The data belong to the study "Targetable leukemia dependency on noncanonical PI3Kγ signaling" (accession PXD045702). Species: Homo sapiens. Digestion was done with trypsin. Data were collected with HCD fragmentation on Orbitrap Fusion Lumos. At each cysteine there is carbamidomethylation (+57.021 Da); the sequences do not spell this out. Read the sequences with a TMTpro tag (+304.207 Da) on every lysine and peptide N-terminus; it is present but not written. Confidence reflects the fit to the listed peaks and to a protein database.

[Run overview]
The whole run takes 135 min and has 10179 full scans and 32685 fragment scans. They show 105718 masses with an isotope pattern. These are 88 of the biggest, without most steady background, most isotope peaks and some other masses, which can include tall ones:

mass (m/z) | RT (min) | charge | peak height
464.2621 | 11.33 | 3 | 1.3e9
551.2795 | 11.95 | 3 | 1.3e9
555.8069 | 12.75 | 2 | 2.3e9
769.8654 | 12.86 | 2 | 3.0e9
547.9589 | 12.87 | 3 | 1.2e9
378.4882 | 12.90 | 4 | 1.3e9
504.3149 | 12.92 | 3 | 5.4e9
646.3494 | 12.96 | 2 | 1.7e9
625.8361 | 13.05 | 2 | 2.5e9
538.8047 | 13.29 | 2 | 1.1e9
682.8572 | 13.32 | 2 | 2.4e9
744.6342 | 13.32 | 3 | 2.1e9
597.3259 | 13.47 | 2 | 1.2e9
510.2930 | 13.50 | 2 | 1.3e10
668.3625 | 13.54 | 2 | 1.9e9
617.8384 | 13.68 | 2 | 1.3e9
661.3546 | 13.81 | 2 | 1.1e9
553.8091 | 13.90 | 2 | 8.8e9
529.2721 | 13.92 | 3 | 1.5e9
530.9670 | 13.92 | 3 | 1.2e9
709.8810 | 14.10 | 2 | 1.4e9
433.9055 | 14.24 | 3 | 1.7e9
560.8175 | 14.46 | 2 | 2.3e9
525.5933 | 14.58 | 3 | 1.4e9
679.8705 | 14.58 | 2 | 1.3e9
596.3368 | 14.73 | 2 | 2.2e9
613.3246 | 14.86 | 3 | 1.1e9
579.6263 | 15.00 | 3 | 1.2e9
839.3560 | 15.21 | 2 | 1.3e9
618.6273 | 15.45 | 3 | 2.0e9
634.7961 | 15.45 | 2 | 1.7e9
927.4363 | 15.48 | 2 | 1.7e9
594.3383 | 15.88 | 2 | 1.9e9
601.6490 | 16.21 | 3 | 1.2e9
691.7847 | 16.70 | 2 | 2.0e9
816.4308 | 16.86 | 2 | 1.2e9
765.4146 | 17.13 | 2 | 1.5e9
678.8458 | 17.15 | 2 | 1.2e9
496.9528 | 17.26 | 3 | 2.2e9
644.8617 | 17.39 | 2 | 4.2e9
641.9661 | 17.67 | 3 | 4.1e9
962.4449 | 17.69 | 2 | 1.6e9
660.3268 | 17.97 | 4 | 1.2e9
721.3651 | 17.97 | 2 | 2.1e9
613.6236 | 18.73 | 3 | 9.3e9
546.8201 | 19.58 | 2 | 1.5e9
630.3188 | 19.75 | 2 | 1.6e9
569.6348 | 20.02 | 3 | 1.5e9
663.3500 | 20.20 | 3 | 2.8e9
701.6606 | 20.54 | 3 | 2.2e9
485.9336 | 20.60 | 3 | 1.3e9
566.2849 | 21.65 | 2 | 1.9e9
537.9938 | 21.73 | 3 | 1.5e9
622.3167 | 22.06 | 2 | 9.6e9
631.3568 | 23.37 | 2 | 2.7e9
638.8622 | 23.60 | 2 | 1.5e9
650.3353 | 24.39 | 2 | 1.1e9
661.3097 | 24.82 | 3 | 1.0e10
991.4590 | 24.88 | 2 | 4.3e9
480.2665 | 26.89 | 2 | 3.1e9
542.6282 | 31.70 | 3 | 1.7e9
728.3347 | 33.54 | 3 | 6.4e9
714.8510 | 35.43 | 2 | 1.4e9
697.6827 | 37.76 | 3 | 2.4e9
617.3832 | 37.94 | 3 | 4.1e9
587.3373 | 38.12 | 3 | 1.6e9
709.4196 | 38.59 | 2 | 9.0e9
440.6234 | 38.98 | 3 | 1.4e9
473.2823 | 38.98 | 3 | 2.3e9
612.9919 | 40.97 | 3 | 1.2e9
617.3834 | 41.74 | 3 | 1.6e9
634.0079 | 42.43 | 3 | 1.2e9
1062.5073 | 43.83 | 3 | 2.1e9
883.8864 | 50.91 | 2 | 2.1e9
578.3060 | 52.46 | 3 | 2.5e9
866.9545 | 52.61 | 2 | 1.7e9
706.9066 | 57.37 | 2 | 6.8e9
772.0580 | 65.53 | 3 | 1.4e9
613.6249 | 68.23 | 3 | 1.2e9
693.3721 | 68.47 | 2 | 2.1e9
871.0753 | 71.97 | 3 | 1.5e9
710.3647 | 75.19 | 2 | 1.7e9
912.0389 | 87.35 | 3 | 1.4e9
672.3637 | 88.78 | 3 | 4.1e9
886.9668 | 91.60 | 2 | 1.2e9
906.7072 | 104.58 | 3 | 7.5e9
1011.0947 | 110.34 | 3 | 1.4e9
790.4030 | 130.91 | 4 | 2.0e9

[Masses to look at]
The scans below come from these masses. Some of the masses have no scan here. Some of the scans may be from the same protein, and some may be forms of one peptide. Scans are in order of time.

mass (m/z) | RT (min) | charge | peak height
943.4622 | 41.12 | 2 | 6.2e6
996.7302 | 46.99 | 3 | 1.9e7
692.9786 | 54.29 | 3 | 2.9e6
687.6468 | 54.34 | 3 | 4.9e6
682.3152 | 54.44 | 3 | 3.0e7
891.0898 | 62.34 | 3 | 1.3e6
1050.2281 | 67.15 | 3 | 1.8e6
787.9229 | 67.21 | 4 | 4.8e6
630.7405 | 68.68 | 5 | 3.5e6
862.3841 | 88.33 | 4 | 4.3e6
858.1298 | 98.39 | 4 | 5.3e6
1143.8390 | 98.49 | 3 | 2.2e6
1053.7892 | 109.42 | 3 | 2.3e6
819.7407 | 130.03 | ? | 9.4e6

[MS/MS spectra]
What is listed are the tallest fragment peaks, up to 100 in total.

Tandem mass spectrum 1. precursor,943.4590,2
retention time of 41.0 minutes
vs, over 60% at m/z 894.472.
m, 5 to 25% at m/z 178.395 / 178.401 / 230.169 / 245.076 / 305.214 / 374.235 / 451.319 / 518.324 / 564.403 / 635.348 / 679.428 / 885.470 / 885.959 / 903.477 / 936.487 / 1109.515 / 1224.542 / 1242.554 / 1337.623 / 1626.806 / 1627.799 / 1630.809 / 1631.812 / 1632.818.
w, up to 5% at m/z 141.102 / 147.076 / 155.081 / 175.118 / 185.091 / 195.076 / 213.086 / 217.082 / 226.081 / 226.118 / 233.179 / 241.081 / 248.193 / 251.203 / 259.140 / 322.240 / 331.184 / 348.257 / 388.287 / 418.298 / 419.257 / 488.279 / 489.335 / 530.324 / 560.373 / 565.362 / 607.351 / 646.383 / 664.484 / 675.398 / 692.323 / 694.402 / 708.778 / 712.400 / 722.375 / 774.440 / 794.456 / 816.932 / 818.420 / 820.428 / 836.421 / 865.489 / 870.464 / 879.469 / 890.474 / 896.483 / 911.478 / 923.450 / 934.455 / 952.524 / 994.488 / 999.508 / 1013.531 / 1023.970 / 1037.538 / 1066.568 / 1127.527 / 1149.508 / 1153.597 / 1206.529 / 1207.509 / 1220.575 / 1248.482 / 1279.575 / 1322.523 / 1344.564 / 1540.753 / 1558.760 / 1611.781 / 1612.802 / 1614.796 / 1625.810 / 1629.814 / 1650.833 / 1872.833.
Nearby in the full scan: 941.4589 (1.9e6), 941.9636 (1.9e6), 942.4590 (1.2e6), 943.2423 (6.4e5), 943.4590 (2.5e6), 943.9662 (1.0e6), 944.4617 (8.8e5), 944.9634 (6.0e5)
Identified fragments: 305.214 is tag ion, 451.319 is y(1), 488.279 is b(2)-H3PO4, 564.403 is y(2), 635.348 is b(3)-H3PO4, 679.428 is y(3), 722.375 is b(4)-H3PO4, 794.456 is y(4), 836.421 is b(5)-H3PO4, 865.489 is y(5), 894.472 is prec-H3PO4 2+, 923.450 is b(6)-H3PO4, 934.455 is prec-H2O 2+, 952.524 is y(6), 994.488 is b(7)-H3PO4, 1066.568 is y(7), 1109.515 is b(8)-H3PO4, 1153.597 is y(8), 1224.542 is b(9)-H3PO4, 1322.523 is b(9), 1337.623 is b(10)-H3PO4
Best match: S[Phospho]NFSNSADDIK - 0.99

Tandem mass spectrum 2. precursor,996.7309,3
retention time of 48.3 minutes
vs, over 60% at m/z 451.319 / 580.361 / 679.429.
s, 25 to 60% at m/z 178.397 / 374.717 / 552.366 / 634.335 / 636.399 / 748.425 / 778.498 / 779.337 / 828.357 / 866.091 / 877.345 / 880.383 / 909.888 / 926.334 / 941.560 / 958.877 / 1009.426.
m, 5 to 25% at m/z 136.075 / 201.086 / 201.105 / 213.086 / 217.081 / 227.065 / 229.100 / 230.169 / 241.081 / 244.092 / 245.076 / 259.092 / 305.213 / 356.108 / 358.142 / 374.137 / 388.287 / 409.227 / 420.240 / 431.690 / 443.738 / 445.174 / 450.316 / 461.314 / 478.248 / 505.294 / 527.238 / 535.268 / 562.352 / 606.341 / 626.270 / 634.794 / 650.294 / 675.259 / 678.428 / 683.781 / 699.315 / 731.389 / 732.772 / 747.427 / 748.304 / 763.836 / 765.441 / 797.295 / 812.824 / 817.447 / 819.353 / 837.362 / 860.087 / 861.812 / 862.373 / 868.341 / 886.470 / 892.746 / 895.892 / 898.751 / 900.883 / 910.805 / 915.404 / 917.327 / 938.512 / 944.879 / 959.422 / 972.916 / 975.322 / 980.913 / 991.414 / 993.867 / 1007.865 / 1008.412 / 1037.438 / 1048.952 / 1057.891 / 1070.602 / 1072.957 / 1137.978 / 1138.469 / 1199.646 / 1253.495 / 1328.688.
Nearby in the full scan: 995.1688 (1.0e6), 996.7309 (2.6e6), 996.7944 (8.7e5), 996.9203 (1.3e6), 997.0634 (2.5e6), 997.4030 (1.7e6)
Identified fragments: 136.075 is Imm-Y, 305.213 is tag ion, 374.717 is b(4) 2+, 409.227 is b(5)-H3PO4 2+, 451.319 is y(1), 461.314 is b(1), 562.352 is y(2)-H2O, 580.361 is y(2), 679.429 is y(3), 748.425 is b(4), 778.498 is y(4), 817.447 is b(5)-H3PO4, 910.805 is b(12)-H3PO4 2+, 941.560 is y(5), 944.879 is y(12)-H2O 2+, 975.322 is b(13)-H3PO4 2+, 1070.602 is y(6), 1199.646 is y(7), 1328.688 is y(8)
Best match: RTADS[Phospho]S[Phospho]S[Phospho]S[Phospho]EDEEEYVVEK - 0.98

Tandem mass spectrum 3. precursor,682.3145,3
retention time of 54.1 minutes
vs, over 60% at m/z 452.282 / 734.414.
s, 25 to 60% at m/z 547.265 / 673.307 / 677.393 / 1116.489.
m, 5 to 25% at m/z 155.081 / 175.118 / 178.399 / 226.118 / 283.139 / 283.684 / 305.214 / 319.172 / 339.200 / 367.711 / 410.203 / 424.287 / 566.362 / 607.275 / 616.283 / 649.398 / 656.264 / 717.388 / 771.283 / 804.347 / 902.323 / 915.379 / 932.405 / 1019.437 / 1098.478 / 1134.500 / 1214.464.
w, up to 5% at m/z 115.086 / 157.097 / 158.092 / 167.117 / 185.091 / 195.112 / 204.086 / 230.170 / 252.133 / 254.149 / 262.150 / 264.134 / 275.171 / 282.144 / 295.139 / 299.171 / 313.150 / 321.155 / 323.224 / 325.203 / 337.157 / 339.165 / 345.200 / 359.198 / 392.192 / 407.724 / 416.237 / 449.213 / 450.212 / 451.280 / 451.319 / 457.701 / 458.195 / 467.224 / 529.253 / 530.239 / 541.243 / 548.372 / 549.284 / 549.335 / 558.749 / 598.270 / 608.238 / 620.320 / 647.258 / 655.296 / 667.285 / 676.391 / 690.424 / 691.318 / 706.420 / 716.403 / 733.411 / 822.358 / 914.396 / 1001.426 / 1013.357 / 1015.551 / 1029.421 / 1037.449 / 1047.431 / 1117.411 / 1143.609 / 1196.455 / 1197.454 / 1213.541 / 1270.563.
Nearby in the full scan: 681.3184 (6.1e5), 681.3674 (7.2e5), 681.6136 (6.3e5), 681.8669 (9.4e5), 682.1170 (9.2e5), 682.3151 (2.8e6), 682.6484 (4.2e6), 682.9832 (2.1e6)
Identified fragments: 155.081 is GP internal, 157.097 is PS-CO internal, 158.092 is y(1)-NH3, 167.117 is PP-CO internal, 175.118 is y(1), 185.091 is PS internal, 195.112 is PP internal, 226.118 is PQ internal, 252.133 is GPP internal, 262.150 is y(2), 264.134 is PPS-H2O internal, 282.144 is PPS internal, 283.139 is PQG internal, 295.139 is PSQ-H2O internal, 305.214 is tag ion, 313.150 is PSQ internal, 319.172 is y(3), 337.157 is y(7)-H3PO4 2+, 339.165 is GPPS internal, 410.203 is PPSQ internal, 424.287 is a(1), 450.212 is y(4), 452.282 is b(1), 529.253 is y(5)-H2O, 530.239 is y(5)-NH3, 541.243 is PPSQM internal, 547.265 is y(5), 549.335 is b(2), 558.749 is y(11)-H3PO4 2+, 607.275 is y(12)-H3PO4 2+, 616.283 is y(6)-H3PO4, 647.258 is y(12)-H2O 2+, 649.398 is a(3), 656.264 is y(12) 2+, 673.307 is y(7)-H3PO4, 677.393 is b(3), 706.420 is a(4), 716.403 is b(4)-H2O, 717.388 is b(4)-NH3, 734.414 is b(4), 771.283 is y(7), 804.347 is y(8)-H3PO4, 902.323 is y(8), 932.405 is y(9)-H3PO4, 1013.357 is y(9)-NH3, 1015.551 is b(7), 1019.437 is y(10)-H3PO4, 1116.489 is y(11)-H3PO4, 1117.411 is y(10), 1143.609 is b(8), 1196.455 is y(11)-H2O, 1197.454 is y(11)-H2O iso1, 1213.541 is y(12)-H3PO4, 1214.464 is y(11), 1270.563 is y(13)-H3PO4
Best match: FPQGPPSQMGS[Phospho]PMGSR - 0.99

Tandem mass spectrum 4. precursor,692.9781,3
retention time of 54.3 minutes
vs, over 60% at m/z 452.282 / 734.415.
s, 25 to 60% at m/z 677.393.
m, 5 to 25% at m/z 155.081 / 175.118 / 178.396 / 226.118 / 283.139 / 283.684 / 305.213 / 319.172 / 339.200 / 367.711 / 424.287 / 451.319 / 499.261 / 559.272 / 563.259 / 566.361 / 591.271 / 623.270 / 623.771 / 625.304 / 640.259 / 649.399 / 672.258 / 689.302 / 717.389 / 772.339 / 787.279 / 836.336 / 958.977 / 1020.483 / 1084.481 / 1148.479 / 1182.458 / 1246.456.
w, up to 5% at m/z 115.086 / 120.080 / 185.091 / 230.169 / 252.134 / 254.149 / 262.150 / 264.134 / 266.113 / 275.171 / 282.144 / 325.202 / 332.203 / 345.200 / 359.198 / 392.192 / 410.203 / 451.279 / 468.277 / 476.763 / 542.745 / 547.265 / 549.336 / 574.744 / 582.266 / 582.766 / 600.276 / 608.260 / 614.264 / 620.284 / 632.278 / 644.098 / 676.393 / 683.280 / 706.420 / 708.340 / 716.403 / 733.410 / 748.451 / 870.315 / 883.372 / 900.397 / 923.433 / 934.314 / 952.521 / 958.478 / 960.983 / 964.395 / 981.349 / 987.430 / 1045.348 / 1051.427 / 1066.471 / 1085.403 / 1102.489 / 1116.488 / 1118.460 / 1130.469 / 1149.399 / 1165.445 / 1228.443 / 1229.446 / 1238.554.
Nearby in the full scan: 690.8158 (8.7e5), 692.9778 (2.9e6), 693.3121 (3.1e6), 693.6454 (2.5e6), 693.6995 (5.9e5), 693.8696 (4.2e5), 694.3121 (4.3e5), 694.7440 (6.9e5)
Compared with scan 3, the neutral mass is about 31.99 Da heavier. Recurring here: scan 3's b(1), b(2), b(3), b(4), y(1), y(2) and y(3). Shifted by that mass, divided by the ion's charge: scan 3's y(8) to 934.314, y(10) to 1149.399, y(11) to 1246.456, y(12) 2+ to 672.258.
Identified fragments: 120.080 is Imm-F, 155.081 is GP internal, 175.118 is y(1), 185.091 is PS internal, 226.118 is PQ internal, 252.134 is GPP internal, 262.150 is y(2), 264.134 is PPS-H2O internal, 282.144 is PPS internal, 283.139 is PQG internal, 305.213 is tag ion, 319.172 is y(3), 410.203 is PPSQ internal, 424.287 is a(1), 452.282 is b(1), 499.261 is y(5)-CH4SO, 549.336 is b(2), 563.259 is y(5), 574.744 is y(11)-H3PO4 2+, 623.270 is y(12)-H3PO4 2+, 623.771 is y(12)-H3PO4 2+ iso1, 632.278 is y(6)-H3PO4, 640.259 is y(12)-CH4SO 2+, 649.399 is a(3), 672.258 is y(12) 2+, 677.393 is b(3), 689.302 is y(7)-H3PO4, 706.420 is a(4), 716.403 is b(4)-H2O, 717.389 is b(4)-NH3, 734.415 is b(4), 787.279 is y(7), 836.336 is y(8)-H3PO4, 870.315 is y(8)-CH4SO, 934.314 is y(8), 964.395 is y(9)-H3PO4, 1045.348 is y(9)-NH3, 1051.427 is y(10)-H3PO4, 1085.403 is y(10)-CH4SO, 1148.479 is y(11)-H3PO4, 1149.399 is y(10), 1182.458 is y(11)-CH4SO, 1228.443 is y(11)-H2O, 1229.446 is y(11)-H2O iso1, 1246.456 is y(11)
Best match: FPQGPPSQM[Oxidation]GS[Phospho]PM[Oxidation]GSR - 0.99

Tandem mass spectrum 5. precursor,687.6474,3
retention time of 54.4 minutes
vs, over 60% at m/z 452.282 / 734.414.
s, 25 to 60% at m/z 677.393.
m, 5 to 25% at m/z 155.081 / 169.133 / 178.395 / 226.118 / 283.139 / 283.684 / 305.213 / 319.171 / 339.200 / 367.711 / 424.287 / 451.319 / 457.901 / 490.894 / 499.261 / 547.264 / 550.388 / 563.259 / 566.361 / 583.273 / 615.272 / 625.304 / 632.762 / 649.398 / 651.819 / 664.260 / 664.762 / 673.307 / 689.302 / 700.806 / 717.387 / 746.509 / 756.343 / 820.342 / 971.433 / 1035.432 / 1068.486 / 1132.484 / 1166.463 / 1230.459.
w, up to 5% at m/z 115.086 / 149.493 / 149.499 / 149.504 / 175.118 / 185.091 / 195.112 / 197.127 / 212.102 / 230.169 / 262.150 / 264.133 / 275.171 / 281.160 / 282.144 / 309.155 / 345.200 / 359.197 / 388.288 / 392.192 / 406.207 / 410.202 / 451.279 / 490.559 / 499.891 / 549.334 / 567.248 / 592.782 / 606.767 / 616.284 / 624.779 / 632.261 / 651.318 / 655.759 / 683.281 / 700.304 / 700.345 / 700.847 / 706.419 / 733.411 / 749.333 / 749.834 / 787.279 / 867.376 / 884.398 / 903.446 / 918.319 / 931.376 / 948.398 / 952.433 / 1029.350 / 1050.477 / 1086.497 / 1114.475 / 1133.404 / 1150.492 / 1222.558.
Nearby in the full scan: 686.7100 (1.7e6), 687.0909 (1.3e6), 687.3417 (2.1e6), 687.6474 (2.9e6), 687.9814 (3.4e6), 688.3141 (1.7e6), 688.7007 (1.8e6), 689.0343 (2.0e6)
Against scan 4, the neutral mass is about 15.99 Da lighter. Recurring here: that scan's b(2), b(3), b(4), y(1), y(2), y(3), y(5) and y(7). Moved by the same mass, divided by the ion's charge: scan 4's y(8) to 918.319, y(10) to 1133.404, y(11) to 1230.459, y(12) 2+ to 664.260.
Identified fragments: 155.081 is GP internal, 175.118 is y(1), 185.091 is PS internal, 195.112 is PP internal, 226.118 is PQ internal, 262.150 is y(2), 264.133 is PPS-H2O internal, 282.144 is PPS internal, 283.139 is PQG internal, 305.213 is tag ion, 319.171 is y(3), 410.202 is PPSQ internal, 424.287 is a(1), 452.282 is b(1), 499.261 is y(5)-CH4SO, 549.334 is b(2), 563.259 is y(5), 615.272 is y(12)-H3PO4 2+, 632.261 is y(12)-CH4SO 2+, 632.762 is y(12)-CH4SO 2+ iso1, 649.398 is a(3), 664.260 is y(12) 2+, 664.762 is y(12) 2+ iso1, 677.393 is b(3), 689.302 is y(7)-H3PO4, 706.419 is a(4), 717.387 is b(4)-NH3, 734.414 is b(4), 756.343 is y(15)-H3PO4 2+, 787.279 is y(7), 820.342 is y(8)-H3PO4, 918.319 is y(8), 948.398 is y(9)-H3PO4, 1029.350 is y(9)-NH3, 1035.432 is y(10)-H3PO4, 1132.484 is y(11)-H3PO4, 1133.404 is y(10), 1166.463 is y(11)-CH4SO, 1230.459 is y(11)
Best match: FPQGPPSQMGS[Phospho]PM[Oxidation]GSR - 0.60; or FPQGPPSQM[Oxidation]GS[Phospho]PMGSR - 0.35

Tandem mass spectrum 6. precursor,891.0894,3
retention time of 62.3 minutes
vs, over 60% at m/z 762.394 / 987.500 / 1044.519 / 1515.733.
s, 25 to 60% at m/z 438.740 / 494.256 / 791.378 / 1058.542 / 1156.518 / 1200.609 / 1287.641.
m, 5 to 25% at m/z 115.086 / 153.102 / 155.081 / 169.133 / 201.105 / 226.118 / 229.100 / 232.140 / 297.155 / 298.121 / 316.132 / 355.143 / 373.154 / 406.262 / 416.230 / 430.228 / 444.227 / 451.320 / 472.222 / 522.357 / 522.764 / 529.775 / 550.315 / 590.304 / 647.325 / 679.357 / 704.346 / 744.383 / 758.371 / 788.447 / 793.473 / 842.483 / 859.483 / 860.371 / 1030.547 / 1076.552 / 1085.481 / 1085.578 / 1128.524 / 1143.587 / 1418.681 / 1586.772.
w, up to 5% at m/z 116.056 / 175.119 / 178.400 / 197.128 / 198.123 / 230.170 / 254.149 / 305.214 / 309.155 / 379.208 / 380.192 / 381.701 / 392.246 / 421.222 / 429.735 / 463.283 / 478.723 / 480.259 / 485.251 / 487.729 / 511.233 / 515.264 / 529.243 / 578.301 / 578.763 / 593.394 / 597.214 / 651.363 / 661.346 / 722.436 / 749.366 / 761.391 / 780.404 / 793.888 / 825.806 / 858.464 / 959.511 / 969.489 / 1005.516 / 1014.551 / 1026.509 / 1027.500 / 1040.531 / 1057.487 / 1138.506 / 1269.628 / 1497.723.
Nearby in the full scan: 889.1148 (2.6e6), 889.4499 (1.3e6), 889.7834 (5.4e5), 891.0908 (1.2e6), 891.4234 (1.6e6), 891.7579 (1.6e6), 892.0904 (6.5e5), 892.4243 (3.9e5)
Identified fragments: 155.081 is GP internal, 169.133 is PV-CO internal, 175.119 is y(1), 197.128 is PV internal, 198.123 is PQ-CO internal, 201.105 is PM-CO internal, 226.118 is PQ internal, 229.100 is PM internal, 232.140 is y(2), 254.149 is VGP internal, 297.155 is PQA internal, 298.121 is PMS-H2O internal, 305.214 is tag ion, 316.132 is PMS internal, 373.154 is PMSG internal, 379.208 is y(3), 406.262 is b(1), 463.283 is b(2), 472.222 is PMSGV internal, 485.251 is y(11)-H2O 2+, 494.256 is y(11) 2+, 522.764 is y(12) 2+, 529.243 is PMSGVG internal, 550.315 is b(3), 590.304 is y(6), 647.325 is y(7), 651.363 is a(4), 661.346 is b(4)-H2O, 679.357 is b(4), 704.346 is y(8), 749.366 is y(17)-H2O 2+, 758.371 is y(17) 2+, 762.394 is b(5)-H3PO4, 791.378 is y(9), 793.888 is y(18) 2+, 860.371 is b(5), 969.489 is y(11)-H2O, 987.500 is y(11), 1026.509 is y(12)-H2O, 1027.500 is y(12)-NH3, 1044.519 is y(12), 1057.487 is a(7), 1058.542 is b(8)-H3PO4, 1085.481 is b(7), 1128.524 is a(8), 1138.506 is b(8)-H2O, 1143.587 is y(13), 1156.518 is b(8), 1200.609 is y(14), 1269.628 is y(15)-H2O, 1287.641 is y(15), 1418.681 is y(16), 1497.723 is y(17)-H2O, 1515.733 is y(17), 1586.772 is y(18)
Best match: TGSET[Phospho]PQAPMSGVGPVSGGPGGFGR - 0.99

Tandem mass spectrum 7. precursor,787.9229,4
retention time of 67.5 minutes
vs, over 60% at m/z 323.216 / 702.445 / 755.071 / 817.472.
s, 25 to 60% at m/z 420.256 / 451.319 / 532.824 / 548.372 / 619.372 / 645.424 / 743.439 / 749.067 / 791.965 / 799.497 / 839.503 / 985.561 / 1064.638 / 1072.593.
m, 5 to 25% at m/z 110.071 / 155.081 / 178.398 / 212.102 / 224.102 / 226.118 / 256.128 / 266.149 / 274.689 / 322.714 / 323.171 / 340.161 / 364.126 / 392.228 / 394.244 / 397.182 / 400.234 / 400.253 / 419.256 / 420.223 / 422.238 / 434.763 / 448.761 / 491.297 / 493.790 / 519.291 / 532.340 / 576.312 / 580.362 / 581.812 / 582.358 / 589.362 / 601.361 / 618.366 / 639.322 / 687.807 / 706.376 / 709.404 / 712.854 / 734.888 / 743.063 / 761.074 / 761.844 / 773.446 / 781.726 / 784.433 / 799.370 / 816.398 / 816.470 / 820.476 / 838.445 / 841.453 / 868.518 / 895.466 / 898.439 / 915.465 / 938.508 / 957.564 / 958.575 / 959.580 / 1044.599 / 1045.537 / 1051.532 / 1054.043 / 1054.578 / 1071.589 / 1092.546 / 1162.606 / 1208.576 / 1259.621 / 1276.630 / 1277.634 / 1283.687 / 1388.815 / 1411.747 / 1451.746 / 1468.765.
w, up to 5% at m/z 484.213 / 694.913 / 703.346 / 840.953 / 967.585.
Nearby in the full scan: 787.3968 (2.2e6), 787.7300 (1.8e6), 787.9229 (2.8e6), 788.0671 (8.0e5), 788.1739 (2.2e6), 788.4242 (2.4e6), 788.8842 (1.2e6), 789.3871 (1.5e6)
Identified fragments: 155.081 is GP internal, 212.102 is PN internal, 226.118 is PQ internal, 256.128 is PAS internal, 274.689 is y(2) 2+, 323.171 is PPQ internal, 323.216 is y(3) 2+, 340.161 is PNQ internal, 364.126 is PVS[Phospho] internal, 397.182 is PNQG internal, 400.253 is y(5) 2+, 419.256 is b(1), 420.223 is PPPQ internal, 422.238 is PPQV internal, 434.763 is y(6)-H3PO4 2+, 451.319 is y(1), 519.291 is PPPQV internal, 532.340 is b(2), 532.824 is y(8)-H3PO4 2+, 548.372 is y(2), 581.812 is y(8) 2+, 582.358 is y(9)-H3PO4 2+, 601.361 is b(3)-H2O, 619.372 is b(3), 645.424 is y(3), 694.913 is y(11)-H3PO4 2+, 702.445 is y(4), 743.439 is y(12)-H3PO4 2+, 791.965 is y(13)-H3PO4 2+, 799.497 is y(5), 817.472 is b(5), 820.476 is y(14)-H3PO4 2+, 840.953 is y(13) 2+, 841.453 is y(13) 2+ iso1, 868.518 is y(6)-H3PO4, 957.564 is a(7), 958.575 is a(7) iso1, 959.580 is a(7) iso2, 967.585 is y(7)-H3PO4, 985.561 is b(7), 1044.599 is a(8), 1054.578 is b(8)-H2O, 1064.638 is y(8)-H3PO4, 1072.593 is b(8), 1162.606 is y(8), 1283.687 is b(10), 1388.815 is y(11)-H3PO4, 1411.747 is b(11), 1451.746 is b(12)-NH3, 1468.765 is b(12)
Best match: NLSPTPASPNQGPPPQVPVS[Phospho]PGPPK - 0.99

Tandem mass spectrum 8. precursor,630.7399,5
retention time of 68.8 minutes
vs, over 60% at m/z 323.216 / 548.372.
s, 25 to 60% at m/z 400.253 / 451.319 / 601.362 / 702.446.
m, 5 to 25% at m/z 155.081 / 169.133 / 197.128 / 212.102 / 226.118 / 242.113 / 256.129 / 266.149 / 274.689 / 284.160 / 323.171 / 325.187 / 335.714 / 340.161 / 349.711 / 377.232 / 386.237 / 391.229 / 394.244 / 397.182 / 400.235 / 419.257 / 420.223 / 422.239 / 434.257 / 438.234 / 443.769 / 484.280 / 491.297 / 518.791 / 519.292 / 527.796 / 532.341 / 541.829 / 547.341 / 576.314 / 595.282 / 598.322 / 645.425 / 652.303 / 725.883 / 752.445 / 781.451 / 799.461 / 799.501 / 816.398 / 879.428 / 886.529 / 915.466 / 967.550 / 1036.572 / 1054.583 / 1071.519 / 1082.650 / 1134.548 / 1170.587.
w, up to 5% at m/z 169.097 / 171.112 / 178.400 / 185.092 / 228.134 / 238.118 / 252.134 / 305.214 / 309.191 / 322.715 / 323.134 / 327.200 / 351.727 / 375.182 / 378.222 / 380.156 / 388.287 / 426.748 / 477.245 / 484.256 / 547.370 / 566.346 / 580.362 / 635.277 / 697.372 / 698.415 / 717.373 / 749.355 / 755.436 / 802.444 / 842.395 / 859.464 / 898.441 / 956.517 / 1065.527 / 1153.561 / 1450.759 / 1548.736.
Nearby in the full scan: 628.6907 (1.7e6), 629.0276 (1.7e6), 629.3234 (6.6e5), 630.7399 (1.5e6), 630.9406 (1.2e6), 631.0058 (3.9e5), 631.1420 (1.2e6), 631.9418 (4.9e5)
Identified fragments: 155.081 is GP internal, 169.097 is PA internal, 169.133 is VP-CO internal, 185.092 is SP internal, 197.128 is VP internal, 212.102 is PN internal, 226.118 is PQ internal, 228.134 is QV internal, 238.118 is PAS-H2O internal, 242.113 is SPG internal, 252.134 is GPP internal, 256.129 is PAS internal, 266.149 is PVS-H2O internal, 274.689 is y(2) 2+, 284.160 is PVS internal, 305.214 is tag ion, 323.171 is PPQ internal, 323.216 is y(3) 2+, 325.187 is PQV internal, 340.161 is PNQ internal, 351.727 is y(4) 2+, 397.182 is PNQG internal, 400.253 is y(5) 2+, 419.257 is b(1), 420.223 is PPPQ internal, 422.239 is PPQV internal, 438.234 is PVSPG internal, 443.769 is y(6) 2+, 451.319 is y(1), 519.292 is PPPQV internal, 532.341 is b(2), 541.829 is y(8) 2+, 548.372 is y(2), 595.282 is PASPNQ internal, 601.362 is b(3)-H3PO4, 645.425 is y(3), 698.415 is b(4)-H3PO4, 702.446 is y(4), 752.445 is y(12) 2+, 799.461 is b(5)-H3PO4, 799.501 is y(5), 879.428 is b(5)-H2O, 886.529 is y(6), 967.550 is b(7)-H3PO4, 1054.583 is b(8)-H3PO4, 1065.527 is b(7), 1082.650 is y(8), 1134.548 is b(8)-H2O, 1450.759 is b(12)-H3PO4, 1548.736 is b(12)
Best match: NLS[Phospho]PTPASPNQGPPPQVPVSPGPPK selected as M+1 - 0.99

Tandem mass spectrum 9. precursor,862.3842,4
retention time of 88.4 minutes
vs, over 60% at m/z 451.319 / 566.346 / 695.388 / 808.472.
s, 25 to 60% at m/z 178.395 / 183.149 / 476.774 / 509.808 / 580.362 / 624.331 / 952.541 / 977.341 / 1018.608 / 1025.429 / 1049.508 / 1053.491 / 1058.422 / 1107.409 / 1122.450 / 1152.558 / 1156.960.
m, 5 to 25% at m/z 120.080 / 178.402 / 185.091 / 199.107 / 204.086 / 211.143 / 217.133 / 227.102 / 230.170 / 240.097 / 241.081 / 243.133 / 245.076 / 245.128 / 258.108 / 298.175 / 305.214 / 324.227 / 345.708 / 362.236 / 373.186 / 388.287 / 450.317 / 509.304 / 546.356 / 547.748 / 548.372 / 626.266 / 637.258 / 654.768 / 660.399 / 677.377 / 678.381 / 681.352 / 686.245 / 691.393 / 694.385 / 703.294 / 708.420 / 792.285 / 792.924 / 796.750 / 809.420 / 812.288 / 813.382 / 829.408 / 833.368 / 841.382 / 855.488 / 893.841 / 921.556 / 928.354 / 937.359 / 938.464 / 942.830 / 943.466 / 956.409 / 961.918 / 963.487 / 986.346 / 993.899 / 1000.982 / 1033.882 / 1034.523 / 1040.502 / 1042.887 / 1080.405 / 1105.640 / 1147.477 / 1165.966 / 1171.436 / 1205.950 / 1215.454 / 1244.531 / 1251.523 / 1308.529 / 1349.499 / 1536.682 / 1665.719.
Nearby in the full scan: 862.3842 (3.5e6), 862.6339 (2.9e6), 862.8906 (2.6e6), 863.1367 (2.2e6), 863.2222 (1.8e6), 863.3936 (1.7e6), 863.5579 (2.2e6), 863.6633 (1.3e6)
Identified fragments: 120.080 is Imm-F, 305.214 is tag ion, 362.236 is b(1), 546.356 is b(3), 654.768 is y(11) 2+, 660.399 is b(4), 703.294 is y(12) 2+, 963.487 is b(7), 1034.523 is b(8), 1147.477 is y(10)-CH4SO, 1244.531 is y(11)-CH4SO, 1308.529 is y(11)
Best match: GAINMGDAFS[Phospho]PAPAGNQGPPPMMGMNM[Oxidation]NNR selected as M+1 - 0.15; or GAINMGDAFS[Phospho]PAPAGNQGPPPMMGM[Oxidation]NMNNR selected as M+1 - 0.10; or GAINMGDAFS[Phospho]PAPAGNQGPPPMM[Oxidation]GMNMNNR selected as M+1 - 0.05; or GAINMGDAFS[Phospho]PAPAGNQGPPPM[Oxidation]MGMNMNNR selected as M+1 - 0.05

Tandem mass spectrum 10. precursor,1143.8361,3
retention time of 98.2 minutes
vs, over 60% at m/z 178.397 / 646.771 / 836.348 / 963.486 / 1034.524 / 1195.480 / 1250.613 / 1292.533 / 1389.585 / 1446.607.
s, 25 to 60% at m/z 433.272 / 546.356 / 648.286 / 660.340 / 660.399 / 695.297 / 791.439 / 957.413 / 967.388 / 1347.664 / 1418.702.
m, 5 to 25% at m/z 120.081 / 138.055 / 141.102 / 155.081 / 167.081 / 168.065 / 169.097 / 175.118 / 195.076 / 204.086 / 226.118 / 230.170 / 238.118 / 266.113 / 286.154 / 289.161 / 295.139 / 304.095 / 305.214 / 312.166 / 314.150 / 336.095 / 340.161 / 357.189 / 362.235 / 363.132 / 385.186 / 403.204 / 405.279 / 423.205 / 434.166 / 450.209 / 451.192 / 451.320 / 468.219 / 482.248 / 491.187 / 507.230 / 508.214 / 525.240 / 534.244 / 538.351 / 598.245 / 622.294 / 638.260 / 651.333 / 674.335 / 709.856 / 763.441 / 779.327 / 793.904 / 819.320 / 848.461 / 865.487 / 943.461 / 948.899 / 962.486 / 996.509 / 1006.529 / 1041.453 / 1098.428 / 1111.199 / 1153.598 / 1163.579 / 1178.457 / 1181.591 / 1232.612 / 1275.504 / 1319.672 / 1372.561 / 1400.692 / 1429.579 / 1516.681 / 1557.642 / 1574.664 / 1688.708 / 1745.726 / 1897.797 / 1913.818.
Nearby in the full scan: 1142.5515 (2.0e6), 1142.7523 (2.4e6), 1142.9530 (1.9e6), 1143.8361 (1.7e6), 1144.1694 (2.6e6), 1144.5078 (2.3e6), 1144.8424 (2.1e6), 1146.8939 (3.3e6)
Identified fragments: 120.081 is Imm-F, 141.102 is PA-CO internal, 155.081 is GP internal, 169.097 is PA internal, 175.118 is y(1), 226.118 is PAG internal, 289.161 is y(2), 304.095 is MGD internal, 305.214 is tag ion, 336.095 is S[Phospho]PA internal, 340.161 is PAGN internal, 362.235 is b(1), 403.204 is y(3), 405.279 is a(2), 423.205 is PPPM internal, 433.272 is b(2), 468.219 is PAGNQ internal, 525.240 is PAGNQG internal, 534.244 is y(4), 546.356 is b(3), 598.245 is y(10) 2+, 638.260 is y(11)-NH3 2+, 646.771 is y(11) 2+, 648.286 is y(5), 660.399 is b(4), 695.297 is y(12) 2+, 763.441 is a(5), 779.327 is y(6), 791.439 is b(5), 819.320 is y(7)-NH3, 836.348 is y(7), 848.461 is b(6), 948.899 is y(18)-NH3 2+, 957.413 is y(18) 2+, 963.486 is b(7), 967.388 is y(8), 1006.529 is a(8), 1034.524 is b(8), 1041.453 is y(20) 2+, 1098.428 is y(9), 1153.598 is a(9), 1163.579 is b(9)-H2O, 1178.457 is y(10)-NH3, 1181.591 is b(9), 1195.480 is y(10), 1250.613 is b(10)-H3PO4, 1275.504 is y(11)-NH3, 1292.533 is y(11), 1347.664 is b(11)-H3PO4, 1372.561 is y(12)-NH3, 1389.585 is y(12), 1418.702 is b(12)-H3PO4, 1429.579 is y(13)-NH3, 1446.607 is y(13), 1516.681 is b(12), 1557.642 is y(14)-NH3, 1574.664 is y(14), 1688.708 is y(15), 1745.726 is y(16), 1913.818 is y(18)
Best match: GAINMGDAFS[Phospho]PAPAGNQGPPPMMGMNMNNR - 0.99

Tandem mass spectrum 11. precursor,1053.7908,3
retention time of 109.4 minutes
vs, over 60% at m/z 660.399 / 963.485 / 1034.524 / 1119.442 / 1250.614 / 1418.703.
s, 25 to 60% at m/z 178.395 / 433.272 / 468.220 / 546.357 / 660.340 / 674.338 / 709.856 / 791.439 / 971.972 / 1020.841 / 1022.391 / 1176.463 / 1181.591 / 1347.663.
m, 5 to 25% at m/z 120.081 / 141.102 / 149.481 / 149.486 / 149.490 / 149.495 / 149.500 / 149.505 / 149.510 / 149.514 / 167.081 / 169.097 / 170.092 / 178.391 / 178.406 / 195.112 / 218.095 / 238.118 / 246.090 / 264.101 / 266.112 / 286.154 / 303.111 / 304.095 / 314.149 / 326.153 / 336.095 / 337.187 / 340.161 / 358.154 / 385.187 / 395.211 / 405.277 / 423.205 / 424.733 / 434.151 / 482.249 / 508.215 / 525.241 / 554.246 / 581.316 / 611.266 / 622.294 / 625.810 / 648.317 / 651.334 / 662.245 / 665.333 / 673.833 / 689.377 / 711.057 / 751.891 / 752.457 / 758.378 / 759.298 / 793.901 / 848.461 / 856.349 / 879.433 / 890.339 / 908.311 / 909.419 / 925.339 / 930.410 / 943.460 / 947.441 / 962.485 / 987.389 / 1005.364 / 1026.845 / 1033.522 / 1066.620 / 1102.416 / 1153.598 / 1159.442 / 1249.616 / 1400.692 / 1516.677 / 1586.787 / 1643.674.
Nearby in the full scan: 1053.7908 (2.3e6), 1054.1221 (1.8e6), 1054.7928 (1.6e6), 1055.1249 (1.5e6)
Compared with scan 10, this peptide measures about 270.14 Da lighter. Shared peaks include scan 10's b(3), b(4), b(5), b(6), b(7), b(8), b(9) and b(12). Shifted by that mass: scan 10's y(4) to 264.101 (y(2) here), y(10) to 925.339 (y(8) here), y(11) to 1022.391 (y(9) here), y(12) to 1119.442 (y(10) here), y(13) to 1176.463 (y(11) here).
Identified fragments: 120.081 is Imm-F, 141.102 is PA-CO internal, 169.097 is PA internal, 195.112 is PP internal, 246.090 is y(2)-H2O, 264.101 is y(2), 303.111 is NMG internal, 304.095 is MGD internal, 326.153 is PPM internal, 336.095 is S[Phospho]PA internal, 337.187 is PAPA internal, 340.161 is PAGN internal, 405.277 is a(2), 423.205 is PPPM internal, 433.272 is b(2), 434.151 is MGMN internal, 468.220 is PAGNQ internal, 525.241 is PAGNQG internal, 546.357 is b(3), 554.246 is PPPMM internal, 611.266 is PPPMMG internal, 660.399 is b(4), 662.245 is PMMGMN internal, 791.439 is b(5), 848.461 is b(6), 908.311 is y(8)-NH3, 925.339 is y(8), 963.485 is b(7), 1005.364 is y(9)-NH3, 1022.391 is y(9), 1034.524 is b(8), 1102.416 is y(10)-NH3, 1119.442 is y(10), 1153.598 is a(9), 1159.442 is y(11)-NH3, 1176.463 is y(11), 1181.591 is b(9), 1250.614 is b(10)-H3PO4, 1347.663 is b(11)-H3PO4, 1418.703 is b(12)-H3PO4, 1516.677 is b(12), 1586.787 is b(14)-H3PO4, 1643.674 is y(16)
Best match: GAINMGDAFS[Phospho]PAPAGNQGPPPMMGMNMN - 0.99

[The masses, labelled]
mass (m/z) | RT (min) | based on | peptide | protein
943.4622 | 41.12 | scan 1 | S[Phospho]NFSNSADDIK | CBX5
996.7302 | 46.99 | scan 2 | RTADS[Phospho]S[Phospho]S[Phospho]S[Phospho]EDEEEYVVEK | CBX5
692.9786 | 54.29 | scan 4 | FPQGPPSQM[Oxidation]GS[Phospho]PM[Oxidation]GSR | PSPC1
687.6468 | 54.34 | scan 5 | FPQGPPSQMGS[Phospho]PM[Oxidation]GSR (site uncertain) | PSPC1
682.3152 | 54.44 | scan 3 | FPQGPPSQMGS[Phospho]PMGSR | PSPC1
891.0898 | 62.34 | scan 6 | TGSET[Phospho]PQAPMSGVGPVSGGPGGFGR | PSPC1
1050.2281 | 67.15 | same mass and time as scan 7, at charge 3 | NLSPTPASPNQGPPPQVPVS[Phospho]PGPPK | LNPK
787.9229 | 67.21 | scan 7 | NLSPTPASPNQGPPPQVPVS[Phospho]PGPPK | LNPK
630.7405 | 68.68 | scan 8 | NLS[Phospho]PTPASPNQGPPPQVPVSPGPPK selected as M+1 | LNPK
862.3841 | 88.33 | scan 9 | GAINMGDAFS[Phospho]PAPAGNQGPPPMMGMNM[Oxidation]NNR selected as M+1 (only a guess) | PSPC1, if the peptide is right
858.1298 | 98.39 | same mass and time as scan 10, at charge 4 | GAINMGDAFS[Phospho]PAPAGNQGPPPMMGMNMNNR | PSPC1
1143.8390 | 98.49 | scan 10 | GAINMGDAFS[Phospho]PAPAGNQGPPPMMGMNMNNR | PSPC1
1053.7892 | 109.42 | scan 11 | GAINMGDAFS[Phospho]PAPAGNQGPPPMMGMNMN | PSPC1
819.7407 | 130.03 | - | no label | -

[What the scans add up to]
- Scans 1 and 2: 2 peptides of Chromobox protein homolog 5 (CBX5, P45973). These scans cover residues 7-24 and 92-102 of its 191 residues.
- Scans 3, 4, 5, 6, 10 and 11: 4 peptides of Paraspeckle component 1 (PSPC1, Q8WXF1). These scans cover residues 400-429 and 467-507 of its 523 residues. Scan 9 may belong here too.